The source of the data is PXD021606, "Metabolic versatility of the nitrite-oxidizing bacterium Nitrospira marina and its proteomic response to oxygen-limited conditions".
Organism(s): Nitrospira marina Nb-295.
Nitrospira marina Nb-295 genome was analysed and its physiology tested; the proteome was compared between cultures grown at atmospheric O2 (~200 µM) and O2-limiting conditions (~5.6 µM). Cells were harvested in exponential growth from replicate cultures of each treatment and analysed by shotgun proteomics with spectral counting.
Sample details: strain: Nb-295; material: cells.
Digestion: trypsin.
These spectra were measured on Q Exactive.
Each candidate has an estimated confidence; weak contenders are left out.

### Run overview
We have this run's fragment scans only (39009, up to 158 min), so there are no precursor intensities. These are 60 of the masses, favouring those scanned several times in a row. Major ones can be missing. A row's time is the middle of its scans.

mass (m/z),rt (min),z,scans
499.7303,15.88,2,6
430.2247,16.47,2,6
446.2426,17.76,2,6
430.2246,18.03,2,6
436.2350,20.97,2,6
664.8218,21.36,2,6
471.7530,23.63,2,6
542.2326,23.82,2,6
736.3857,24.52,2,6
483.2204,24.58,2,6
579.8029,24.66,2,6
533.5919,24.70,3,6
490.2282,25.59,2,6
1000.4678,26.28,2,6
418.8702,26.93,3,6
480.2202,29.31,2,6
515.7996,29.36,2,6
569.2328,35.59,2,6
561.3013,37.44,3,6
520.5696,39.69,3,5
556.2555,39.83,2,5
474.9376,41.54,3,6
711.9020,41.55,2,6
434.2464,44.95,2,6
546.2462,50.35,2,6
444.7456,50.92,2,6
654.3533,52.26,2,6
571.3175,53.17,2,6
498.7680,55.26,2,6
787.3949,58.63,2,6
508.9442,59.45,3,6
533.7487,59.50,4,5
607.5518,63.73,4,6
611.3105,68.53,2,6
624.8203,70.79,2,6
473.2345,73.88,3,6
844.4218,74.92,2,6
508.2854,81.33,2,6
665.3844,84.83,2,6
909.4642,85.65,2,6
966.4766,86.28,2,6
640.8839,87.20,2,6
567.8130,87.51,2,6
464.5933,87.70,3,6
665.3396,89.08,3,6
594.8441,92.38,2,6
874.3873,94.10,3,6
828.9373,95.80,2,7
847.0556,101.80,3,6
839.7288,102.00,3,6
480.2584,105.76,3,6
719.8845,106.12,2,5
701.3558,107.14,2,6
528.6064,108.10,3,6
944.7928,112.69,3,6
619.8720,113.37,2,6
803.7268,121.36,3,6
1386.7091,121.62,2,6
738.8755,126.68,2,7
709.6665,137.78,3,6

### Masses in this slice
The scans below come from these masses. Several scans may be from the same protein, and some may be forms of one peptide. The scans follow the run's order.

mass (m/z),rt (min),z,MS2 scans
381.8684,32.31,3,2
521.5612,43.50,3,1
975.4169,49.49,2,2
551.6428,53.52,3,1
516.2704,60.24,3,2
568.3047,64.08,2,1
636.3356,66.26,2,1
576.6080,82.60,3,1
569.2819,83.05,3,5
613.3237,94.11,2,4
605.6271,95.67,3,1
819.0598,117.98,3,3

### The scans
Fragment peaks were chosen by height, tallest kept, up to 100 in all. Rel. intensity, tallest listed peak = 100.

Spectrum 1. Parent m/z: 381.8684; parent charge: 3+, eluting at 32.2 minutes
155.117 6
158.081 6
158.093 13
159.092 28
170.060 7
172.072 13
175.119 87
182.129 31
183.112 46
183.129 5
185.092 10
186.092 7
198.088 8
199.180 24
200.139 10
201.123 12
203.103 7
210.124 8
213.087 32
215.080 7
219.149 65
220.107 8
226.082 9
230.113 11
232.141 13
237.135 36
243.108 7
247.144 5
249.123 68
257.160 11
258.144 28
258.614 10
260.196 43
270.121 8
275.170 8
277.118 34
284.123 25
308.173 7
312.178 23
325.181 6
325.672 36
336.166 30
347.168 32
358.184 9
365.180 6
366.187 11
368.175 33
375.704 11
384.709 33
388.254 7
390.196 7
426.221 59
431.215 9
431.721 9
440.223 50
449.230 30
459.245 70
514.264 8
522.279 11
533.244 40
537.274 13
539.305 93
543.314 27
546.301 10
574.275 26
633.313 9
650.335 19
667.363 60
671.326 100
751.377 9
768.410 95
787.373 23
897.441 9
Candidates:
1. VFETQIH(cam)GR, good
Source protein: Nitrite oxidoreductase beta subunit (nxrB, U6BKS5, Nitrospira marina)
Annotated peaks: y(1)-NH3+ 158.093, y(1)+ 175.119, a(2)+ 219.149, y(2)+ 232.141, b(2)+ 247.144, y(5)-NH3++ 325.672, y(6)-H2O++ 375.704, y(6)++ 384.709, y(3)+ 426.221, y(7)-H2O++ 440.223, y(7)++ 449.230, y(4)-NH3+ 522.279, int. TQIH(cam) 537.274, y(4)+ 539.305, y(5)-NH3+ 650.335, y(5)+ 667.363, y(6)-NH3+ 751.377, y(6)+ 768.410

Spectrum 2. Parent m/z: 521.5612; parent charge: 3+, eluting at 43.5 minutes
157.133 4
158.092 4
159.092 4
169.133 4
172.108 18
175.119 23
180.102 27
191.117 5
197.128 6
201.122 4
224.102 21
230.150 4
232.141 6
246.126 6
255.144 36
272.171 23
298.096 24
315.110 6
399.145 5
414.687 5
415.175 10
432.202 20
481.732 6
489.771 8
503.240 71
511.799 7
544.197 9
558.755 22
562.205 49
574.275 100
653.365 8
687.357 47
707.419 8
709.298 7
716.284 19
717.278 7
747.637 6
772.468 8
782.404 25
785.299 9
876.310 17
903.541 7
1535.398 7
Candidates:
1. HC(cam)TYPGC(cam)LAAC(cam)PR, firm
Source protein: Nitrite oxidoreductase beta subunit (nxrB, U6BKS5, Nitrospira marina)
Annotated peaks: y(1)-NH3+ 158.092, y(1)+ 175.119, y(2)-NH3+ 255.144, y(2)+ 272.171, b(2)+ 298.096, int. PGC(cam) 315.110, b(3)+ 399.145, y(3)-NH3+ 415.175, y(3)+ 432.202, y(4)+ 503.240, b(4)-H2O+ 544.197, b(4)+ 562.205, y(5)+ 574.275, y(6)+ 687.357, b(6)+ 716.284, b(7)+ 876.310

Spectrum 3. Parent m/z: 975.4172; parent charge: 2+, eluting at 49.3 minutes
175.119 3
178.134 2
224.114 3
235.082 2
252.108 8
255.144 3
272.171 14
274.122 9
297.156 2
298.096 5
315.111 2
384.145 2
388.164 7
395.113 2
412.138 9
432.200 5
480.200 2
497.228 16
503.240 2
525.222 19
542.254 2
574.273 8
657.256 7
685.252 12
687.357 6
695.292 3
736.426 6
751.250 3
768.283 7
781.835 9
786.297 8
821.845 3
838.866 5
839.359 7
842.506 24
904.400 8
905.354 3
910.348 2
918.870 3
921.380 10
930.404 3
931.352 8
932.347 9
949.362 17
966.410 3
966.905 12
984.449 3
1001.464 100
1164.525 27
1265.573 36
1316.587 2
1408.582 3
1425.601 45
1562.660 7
Compared with scan 2, the neutral mass is about 387.16 Da heavier. Recurring here: scan 2's y(1)+, y(2)+, y(3)+, y(4)+, y(5)+ and y(6)+. Shifted by that mass: scan 2's b(2)+ to 685.252 (b(5)+ here), b(3)+ to 786.297 (b(6)+ here), b(4)+ to 949.362 (b(7)+ here).
Candidates:
1. IC(cam)NHC(cam)TYPGC(cam)LAAC(cam)PR, firm
Source protein: Nitrite oxidoreductase beta subunit (nxrB, U6BKS5, Nitrospira marina)
Annotated peaks: y(1)+ 175.119, int. NH-CO 224.114, int. NH 252.108, y(2)-NH3+ 255.144, y(2)+ 272.171, b(2)+ 274.122, int. HC(cam) 298.096, int. PGC(cam) 315.111, b(3)+ 388.164, int. C(cam)NH 412.138, y(3)+ 432.200, a(4)+ 497.228, y(4)+ 503.240, b(4)+ 525.222, y(5)+ 574.273, a(5)+ 657.256, b(5)+ 685.252, y(6)+ 687.357, b(6)-H2O+ 768.283, y(13)++ 781.835, b(6)+ 786.297, y(15)++ 918.870, b(7)-H2O+ 931.352, b(7)+ 949.362, prec-H2O++ 966.410, prec-NH3++ 966.905, y(9)+ 1001.464, y(10)+ 1164.525, y(11)+ 1265.573, y(12)-NH3+ 1408.582, y(12)+ 1425.601, y(13)+ 1562.660

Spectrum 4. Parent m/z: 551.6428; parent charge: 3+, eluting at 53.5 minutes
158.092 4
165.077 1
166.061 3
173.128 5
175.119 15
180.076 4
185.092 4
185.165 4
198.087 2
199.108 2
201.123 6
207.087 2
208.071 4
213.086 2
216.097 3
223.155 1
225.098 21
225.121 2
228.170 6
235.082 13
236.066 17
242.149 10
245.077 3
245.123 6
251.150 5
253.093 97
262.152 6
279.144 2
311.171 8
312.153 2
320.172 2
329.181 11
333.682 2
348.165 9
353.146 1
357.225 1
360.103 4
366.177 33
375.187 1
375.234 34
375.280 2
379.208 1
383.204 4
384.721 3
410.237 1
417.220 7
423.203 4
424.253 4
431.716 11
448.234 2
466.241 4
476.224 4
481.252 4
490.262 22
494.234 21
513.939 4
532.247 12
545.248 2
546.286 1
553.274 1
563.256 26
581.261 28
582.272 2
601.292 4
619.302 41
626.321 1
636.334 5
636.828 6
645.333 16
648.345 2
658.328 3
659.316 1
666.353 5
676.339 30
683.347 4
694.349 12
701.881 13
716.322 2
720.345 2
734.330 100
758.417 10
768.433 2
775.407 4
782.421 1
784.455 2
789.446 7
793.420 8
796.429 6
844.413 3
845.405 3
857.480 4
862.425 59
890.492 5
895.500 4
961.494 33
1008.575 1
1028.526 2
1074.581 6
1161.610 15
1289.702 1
Candidates:
1. KRPEDGIVLIDQNR, good
Source protein: Nitrite oxidoreductase beta subunit (nxrB, U6BKS5, Nitrospira marina)
Annotated peaks: y(1)-NH3+ 158.092, y(1)+ 175.119, y(3)+ 417.220, y(4)+ 532.247, b(5)+ 626.321, y(11)++ 636.334, y(5)+ 645.333, y(12)-NH3++ 676.339, b(6)+ 683.347, y(6)+ 758.417, a(7)+ 768.433, b(7)+ 796.429, y(7)+ 857.480, b(8)+ 895.500, b(9)+ 1008.575

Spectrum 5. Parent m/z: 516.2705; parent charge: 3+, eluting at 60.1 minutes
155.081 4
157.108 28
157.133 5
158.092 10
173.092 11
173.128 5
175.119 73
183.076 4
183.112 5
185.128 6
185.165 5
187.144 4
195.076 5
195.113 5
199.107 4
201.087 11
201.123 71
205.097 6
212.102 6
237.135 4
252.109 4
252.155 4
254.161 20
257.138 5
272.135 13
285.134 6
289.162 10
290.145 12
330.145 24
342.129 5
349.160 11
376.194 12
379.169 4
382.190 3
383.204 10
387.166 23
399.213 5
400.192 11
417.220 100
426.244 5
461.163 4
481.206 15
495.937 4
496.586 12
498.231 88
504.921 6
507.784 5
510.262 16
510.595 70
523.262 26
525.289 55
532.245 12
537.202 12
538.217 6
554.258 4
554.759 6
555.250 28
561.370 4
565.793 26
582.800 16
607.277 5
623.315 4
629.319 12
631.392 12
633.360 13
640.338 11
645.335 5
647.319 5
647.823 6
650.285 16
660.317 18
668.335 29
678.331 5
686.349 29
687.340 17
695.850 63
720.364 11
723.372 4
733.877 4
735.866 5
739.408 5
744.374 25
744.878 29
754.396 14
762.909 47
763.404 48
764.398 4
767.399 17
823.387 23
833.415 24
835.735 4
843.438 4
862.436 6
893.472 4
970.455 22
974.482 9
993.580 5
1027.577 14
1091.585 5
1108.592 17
Candidates:
1. RPEDGIVLIDQNR plus a sodium ion in place of a proton (+21.982 Da), site not determined, good
Source protein: Nitrite oxidoreductase beta subunit (nxrB, U6BKS5, Nitrospira marina)
Annotated peaks: y(1)-H2O+ 157.108, y(1)-NH3+ 158.092, y(1)+ 175.119, b(2)-NH3+ 237.135, b(2)+ 254.161, y(2)-NH3+ 272.135, y(2)+ 289.162, int. PED 342.129, y(6)-NH3++ 382.190, b(3)+ 383.204, y(3)-NH3+ 400.192, y(3)+ 417.220, b(4)-NH3+ 481.206, b(4)+ 498.231, prec-H2O+++ 510.262, prec-NH3+++ 510.595, y(9)++ 525.289, y(4)-NH3+ 537.202, b(5)+ 555.250, b(10)++ 565.793, y(10)++ 582.800, a(6)+ 640.338, y(11)++ 647.319, y(11)++ M+1 647.823, y(5)-NH3+ 650.285, b(6)+ 668.335, b(12)-NH3++ 678.331, y(12)-NH3++ 687.340, y(12)++ 695.850, a(7)+ 739.408, b(7)+ 767.399, y(7)-NH3+ 862.436, b(9)+ 993.580

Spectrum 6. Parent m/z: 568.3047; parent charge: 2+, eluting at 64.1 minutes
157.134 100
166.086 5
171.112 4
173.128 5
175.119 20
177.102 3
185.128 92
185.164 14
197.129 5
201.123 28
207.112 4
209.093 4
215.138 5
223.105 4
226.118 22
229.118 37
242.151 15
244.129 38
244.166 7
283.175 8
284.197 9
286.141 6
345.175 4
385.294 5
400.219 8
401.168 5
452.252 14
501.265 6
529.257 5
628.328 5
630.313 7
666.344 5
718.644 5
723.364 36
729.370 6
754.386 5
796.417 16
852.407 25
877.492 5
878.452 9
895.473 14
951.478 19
Candidates:
1. AIVEGVDKTGF, firm
Source protein: Nitrite oxidoreductase beta subunit (nxrB, U6BKS5, Nitrospira marina)
Annotated peaks: a(2)+ 157.134, y(1)+ 166.086, b(2)+ 185.128, int. VE-CO 201.123, y(2)+ 223.105, int. VE 229.118, int. DK 244.129, b(3)+ 284.197, int. VEG 286.141, int. DKT 345.175, int. GVDK 400.219, int. EGVD 401.168, y(4)+ 452.252, y(6)+ 666.344, y(7)+ 723.364, y(8)+ 852.407, b(9)-H2O+ 895.473, y(9)+ 951.478

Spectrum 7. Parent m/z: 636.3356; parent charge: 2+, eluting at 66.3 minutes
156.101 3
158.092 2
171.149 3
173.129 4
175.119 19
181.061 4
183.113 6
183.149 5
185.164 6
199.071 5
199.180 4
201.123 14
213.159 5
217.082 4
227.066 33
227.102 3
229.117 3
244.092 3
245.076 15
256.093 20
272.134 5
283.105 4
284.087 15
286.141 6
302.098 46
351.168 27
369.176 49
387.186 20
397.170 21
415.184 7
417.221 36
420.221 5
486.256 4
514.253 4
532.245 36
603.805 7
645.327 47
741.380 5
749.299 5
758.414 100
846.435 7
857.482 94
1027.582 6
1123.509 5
Relative to scan 4, this peptide measures about 381.25 Da lighter. Recurring here: that scan's y(1)+, y(3)+, y(4)+, y(5)+, y(6)+ and y(7)+. Shifted by that mass: that scan's b(5)+ to 245.076 (b(2)+ here), b(6)+ to 302.098 (b(3)+ here), b(7)+ to 415.184 (b(4)+ here), b(8)+ to 514.253 (b(5)+ here).
Candidates:
1. EDGIVLIDQNR, firm
Source protein: Nitrite oxidoreductase beta subunit (nxrB, U6BKS5, Nitrospira marina)
Annotated peaks: y(1)-NH3+ 158.092, y(1)+ 175.119, int. IV-CO 185.164, int. ID-CO 201.123, int. IV 213.159, a(2)+ 217.082, b(2)-H2O+ 227.066, int. ID 229.117, int. DQ 244.092, b(2)+ 245.076, y(2)-NH3+ 272.134, b(3)-H2O+ 284.087, int. DGI 286.141, b(3)+ 302.098, a(4)+ 387.186, b(4)-H2O+ 397.170, b(4)+ 415.184, y(3)+ 417.221, a(5)+ 486.256, b(5)+ 514.253, y(4)+ 532.245, y(5)+ 645.327, y(6)-NH3+ 741.380, y(6)+ 758.414, y(7)+ 857.482, y(9)+ 1027.582

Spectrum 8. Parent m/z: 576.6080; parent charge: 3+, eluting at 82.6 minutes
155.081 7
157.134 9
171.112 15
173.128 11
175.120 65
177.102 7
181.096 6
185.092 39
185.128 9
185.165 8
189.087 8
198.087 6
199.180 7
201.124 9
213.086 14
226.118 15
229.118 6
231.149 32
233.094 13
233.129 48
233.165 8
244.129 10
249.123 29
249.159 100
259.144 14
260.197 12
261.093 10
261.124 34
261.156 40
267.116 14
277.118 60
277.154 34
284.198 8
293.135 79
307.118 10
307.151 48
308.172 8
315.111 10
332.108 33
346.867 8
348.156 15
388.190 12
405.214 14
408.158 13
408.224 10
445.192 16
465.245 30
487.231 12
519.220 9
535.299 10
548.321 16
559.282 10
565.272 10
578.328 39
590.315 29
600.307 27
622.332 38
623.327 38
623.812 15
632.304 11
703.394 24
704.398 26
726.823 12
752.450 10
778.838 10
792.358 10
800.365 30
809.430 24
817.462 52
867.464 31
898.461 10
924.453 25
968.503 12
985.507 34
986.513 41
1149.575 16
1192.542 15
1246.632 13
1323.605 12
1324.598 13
Candidates:
1. KFEMYNDTVLGFNK, carrying a sodium ion in place of a proton (+21.982 Da) at an undetermined site, good
Source protein: Nitrite oxidoreductase beta subunit (nxrB, U6BKS5, Nitrospira marina)
Annotated peaks: y(4)++ 233.129, y(2)-NH3+ 244.129, b(2)-NH3+ 259.144, y(2)+ 261.156, b(3)-NH3+ 388.190, b(3)+ 405.214, y(3)+ 408.224, y(4)+ 465.245, b(4)-NH3+ 519.220, y(5)+ 578.328, y(12)++ 726.823, y(13)++ 800.365, y(10)+ 1192.542, y(11)+ 1323.605, y(11)+ M+1 1324.598

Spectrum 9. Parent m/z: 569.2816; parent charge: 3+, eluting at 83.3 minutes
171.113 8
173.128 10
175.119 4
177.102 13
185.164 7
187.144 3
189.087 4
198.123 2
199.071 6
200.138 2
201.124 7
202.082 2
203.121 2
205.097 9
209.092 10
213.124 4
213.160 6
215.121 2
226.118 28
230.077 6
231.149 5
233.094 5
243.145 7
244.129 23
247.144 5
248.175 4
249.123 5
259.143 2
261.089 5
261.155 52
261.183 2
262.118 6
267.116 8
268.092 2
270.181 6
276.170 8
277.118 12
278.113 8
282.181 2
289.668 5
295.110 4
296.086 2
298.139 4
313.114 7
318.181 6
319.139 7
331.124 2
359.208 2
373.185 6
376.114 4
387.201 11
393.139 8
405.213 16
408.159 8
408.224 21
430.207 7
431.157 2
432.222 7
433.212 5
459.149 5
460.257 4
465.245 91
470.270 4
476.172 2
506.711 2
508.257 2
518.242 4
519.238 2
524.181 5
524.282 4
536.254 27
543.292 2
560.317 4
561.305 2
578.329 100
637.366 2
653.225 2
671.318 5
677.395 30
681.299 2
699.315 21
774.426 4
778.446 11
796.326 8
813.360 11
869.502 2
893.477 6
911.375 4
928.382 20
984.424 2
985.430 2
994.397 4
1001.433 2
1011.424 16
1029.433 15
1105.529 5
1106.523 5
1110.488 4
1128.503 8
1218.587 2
Against scan 8, this peptide measures about 21.98 Da lighter. Shared peaks include that scan's b(3)+, y(2)+, y(3)+, y(4)+ and y(5)+.
Candidates:
1. KFEMYNDTVLGFNK, firm
Source protein: Nitrite oxidoreductase beta subunit (nxrB, U6BKS5, Nitrospira marina)
Annotated peaks: int. LG 171.113, int. TV-CO 173.128, int. GF-CO 177.102, int. VL-CO 185.164, int. TV 201.124, int. ND-CO 202.082, int. GF 205.097, int. VL 213.160, int. ND 230.077, int. EM-CO 233.094, y(2)-H2O+ 243.145, y(2)-NH3+ 244.129, a(2)+ 248.175, int. FE-CO 249.123, b(2)-NH3+ 259.143, int. EM 261.089, y(2)+ 261.155, int. FN 262.118, int. MY-CO 267.116, int. VLG 270.181, b(2)+ 276.170, int. FE 277.118, int. YN 278.113, y(5)++ 289.668, int. MY 295.110, int. NDT-H2O 313.114, int. LGF 318.181, int. GFN 319.139, int. NDT 331.124, b(3)-H2O+ 387.201, int. YND 393.139, b(3)+ 405.213, int. FEM 408.159, y(3)+ 408.224, int. LGFN 432.222, y(4)+ 465.245, b(8)-NH3++ 506.711, a(4)+ 508.257, b(4)-H2O+ 518.242, int. MYND 524.181, b(4)+ 536.254, y(5)-NH3+ 561.305, y(5)+ 578.329, a(5)+ 671.318, y(6)+ 677.395, b(5)-H2O+ 681.299, b(5)+ 699.315, y(7)+ 778.446, b(6)-NH3+ 796.326, b(6)+ 813.360, y(8)+ 893.477, b(7)+ 928.382, a(8)+ 1001.433, b(8)-H2O+ 1011.424, b(8)+ 1029.433, b(9)-H2O+ 1110.488, b(9)+ 1128.503

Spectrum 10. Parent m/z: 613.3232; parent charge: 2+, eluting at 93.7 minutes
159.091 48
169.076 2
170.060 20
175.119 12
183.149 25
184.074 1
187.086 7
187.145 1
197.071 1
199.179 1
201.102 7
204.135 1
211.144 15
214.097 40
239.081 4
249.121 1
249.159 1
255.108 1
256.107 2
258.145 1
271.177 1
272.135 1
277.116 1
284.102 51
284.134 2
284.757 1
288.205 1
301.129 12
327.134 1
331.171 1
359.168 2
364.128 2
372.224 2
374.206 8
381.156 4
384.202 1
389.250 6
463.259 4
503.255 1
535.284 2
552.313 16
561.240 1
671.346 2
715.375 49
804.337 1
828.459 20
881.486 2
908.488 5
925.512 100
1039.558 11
Candidates:
1. WNPLYYTIR, firm
Source protein: Nitrite oxidoreductase beta subunit (nxrB, U6BKS5, Nitrospira marina)
Annotated peaks: imm(W) 159.091, y(1)+ 175.119, int. PL-CO 183.149, int. PL 211.144, y(2)-NH3+ 271.177, b(2)-NH3+ 284.102, y(2)+ 288.205, b(2)+ 301.129, int. YY 327.134, y(3)-NH3+ 372.224, int. PLY 374.206, b(3)-NH3+ 381.156, y(3)+ 389.250, y(7)++ 463.259, y(4)-NH3+ 535.284, y(4)+ 552.313, y(5)+ 715.375, y(6)+ 828.459, y(7)-NH3+ 908.488, y(7)+ 925.512, y(8)+ 1039.558

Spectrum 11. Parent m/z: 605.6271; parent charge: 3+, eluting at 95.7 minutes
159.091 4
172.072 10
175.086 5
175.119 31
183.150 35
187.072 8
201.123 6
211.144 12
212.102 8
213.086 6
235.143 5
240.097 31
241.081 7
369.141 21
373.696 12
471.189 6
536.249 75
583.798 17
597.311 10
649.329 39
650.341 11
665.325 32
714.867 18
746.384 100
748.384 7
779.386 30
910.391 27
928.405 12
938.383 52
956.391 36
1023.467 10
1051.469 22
Candidates:
1. EQEVYVGELPLMTER with a sodium ion in place of a proton (+21.982 Da) (unlocalised), good
Source protein: DNA-directed RNA polymerase subunit beta (rpoB, A0A0K2GAJ6, Nitrospira moscoviensis)
Annotated peaks: y(1)+ 175.119, int. LP-CO 183.150, int. LP 211.144, b(2)-H2O+ 240.097, b(2)-NH3+ 241.081, b(3)-H2O+ 369.141, y(6)++ 373.696, y(4)+ 536.249, y(10)++ 583.798, y(5)+ 649.329, y(11)++ 665.325, y(12)++ 714.867, y(6)+ 746.384, y(13)++ 779.386, a(8)+ 928.405, b(8)-H2O+ 938.383, b(8)+ 956.391, b(9)-H2O+ 1051.469

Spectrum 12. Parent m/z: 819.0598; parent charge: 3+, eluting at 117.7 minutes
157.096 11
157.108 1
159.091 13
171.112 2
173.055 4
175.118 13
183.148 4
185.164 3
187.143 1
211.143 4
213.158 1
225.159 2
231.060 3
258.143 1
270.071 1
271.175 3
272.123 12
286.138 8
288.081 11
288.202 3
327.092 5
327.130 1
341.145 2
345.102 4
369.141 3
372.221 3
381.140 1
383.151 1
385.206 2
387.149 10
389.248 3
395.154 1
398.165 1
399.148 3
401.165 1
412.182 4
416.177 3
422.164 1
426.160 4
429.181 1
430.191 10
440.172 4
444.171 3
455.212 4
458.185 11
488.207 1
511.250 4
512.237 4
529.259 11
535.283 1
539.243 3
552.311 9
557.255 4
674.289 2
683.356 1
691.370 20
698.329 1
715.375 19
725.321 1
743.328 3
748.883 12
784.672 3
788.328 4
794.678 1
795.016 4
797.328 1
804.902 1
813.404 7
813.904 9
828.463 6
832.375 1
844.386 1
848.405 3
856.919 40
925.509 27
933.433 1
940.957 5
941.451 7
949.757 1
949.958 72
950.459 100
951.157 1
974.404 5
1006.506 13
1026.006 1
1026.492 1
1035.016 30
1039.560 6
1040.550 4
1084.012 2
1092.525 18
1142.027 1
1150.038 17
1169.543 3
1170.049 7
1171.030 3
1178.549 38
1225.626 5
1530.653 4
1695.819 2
Relative to scan 10, the neutral mass is about 1229.53 Da heavier. Recurring here: that scan's y(1)+, y(2)+, y(3)+, y(4)+, y(5)+, y(6)+, y(7)+ and y(8)+. Moved by the same mass: scan 10's b(2)+ to 1530.653 (b(13)+ here).
Candidates:
1. VGDDGLWSEDRWNPLYYTIR, firm
Source protein: Nitrite oxidoreductase beta subunit (nxrB, U6BKS5, Nitrospira marina)
Annotated peaks: b(2)+ 157.096, y(1)-H2O+ 157.108, imm(W) 159.091, int. GL 171.112, int. GD 173.055, y(1)+ 175.118, int. PL-CO 183.148, int. PL 211.143, int. DD 231.060, y(2)-NH3+ 271.175, b(3)+ 272.123, int. DGL 286.138, int. GDD 288.081, y(2)+ 288.202, int. YY 327.130, int. GDDG 345.102, b(4)-H2O+ 369.141, y(3)-NH3+ 372.221, b(4)+ 387.149, y(3)+ 389.248, int. DDGL 401.165, a(5)+ 416.177, b(5)-H2O+ 426.160, b(5)+ 444.171, int. SEDR 488.207, a(6)+ 529.259, y(4)-NH3+ 535.283, b(6)-H2O+ 539.243, y(4)+ 552.311, b(6)+ 557.255, y(10)++ 691.370, y(5)+ 715.375, b(7)-H2O+ 725.321, b(7)+ 743.328, y(11)++ 748.883, y(12)++ 813.404, y(12)++ M+1 813.904, y(6)+ 828.463, y(13)-NH3++ 848.405, y(13)++ 856.919, y(7)+ 925.509, y(14)-H2O++ 940.957, y(14)-NH3++ 941.451, y(14)++ 949.958, y(14)++ M+1 950.459, y(15)++ 1006.506, y(16)-H2O++ 1026.006, y(16)-NH3++ 1026.492, y(16)++ 1035.016, y(8)+ 1039.560, y(17)-NH3++ 1084.012, y(17)++ 1092.525, y(18)++ 1150.038, y(19)-H2O++ 1169.543, y(19)-H2O++ M+1 1170.049, y(19)++ 1178.549, y(9)+ 1225.626, b(13)+ 1530.653, y(13)-NH3+ 1695.819

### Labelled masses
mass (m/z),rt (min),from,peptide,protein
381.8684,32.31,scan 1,VFETQIH(cam)GR,nxrB
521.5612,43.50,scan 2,HC(cam)TYPGC(cam)LAAC(cam)PR,nxrB
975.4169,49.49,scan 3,IC(cam)NHC(cam)TYPGC(cam)LAAC(cam)PR,nxrB
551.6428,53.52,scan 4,KRPEDGIVLIDQNR,nxrB
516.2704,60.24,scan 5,RPEDGIVLIDQNR with a sodium ion in place of a proton (+21.982 Da) (unlocalised),nxrB
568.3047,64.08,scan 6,AIVEGVDKTGF,nxrB
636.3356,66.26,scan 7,EDGIVLIDQNR,nxrB
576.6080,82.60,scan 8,KFEMYNDTVLGFNK + a sodium ion in place of a proton (+21.982 Da) (site open),nxrB
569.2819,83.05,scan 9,KFEMYNDTVLGFNK,nxrB
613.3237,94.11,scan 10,WNPLYYTIR,nxrB
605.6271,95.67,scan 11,EQEVYVGELPLMTER + a sodium ion in place of a proton (+21.982 Da) (site open),rpoB
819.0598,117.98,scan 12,VGDDGLWSEDRWNPLYYTIR,nxrB

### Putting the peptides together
- Scans 1, 2, 3, 4, 5, 6, 7, 8, 9, 10 and 12: 10 peptides of Nitrite oxidoreductase beta subunit (nxrB, U6BKS5, Nitrospira marina). These scans cover residues 136-146, 172-187, 192-205, 272-291 and 369-391 of its 399 residues.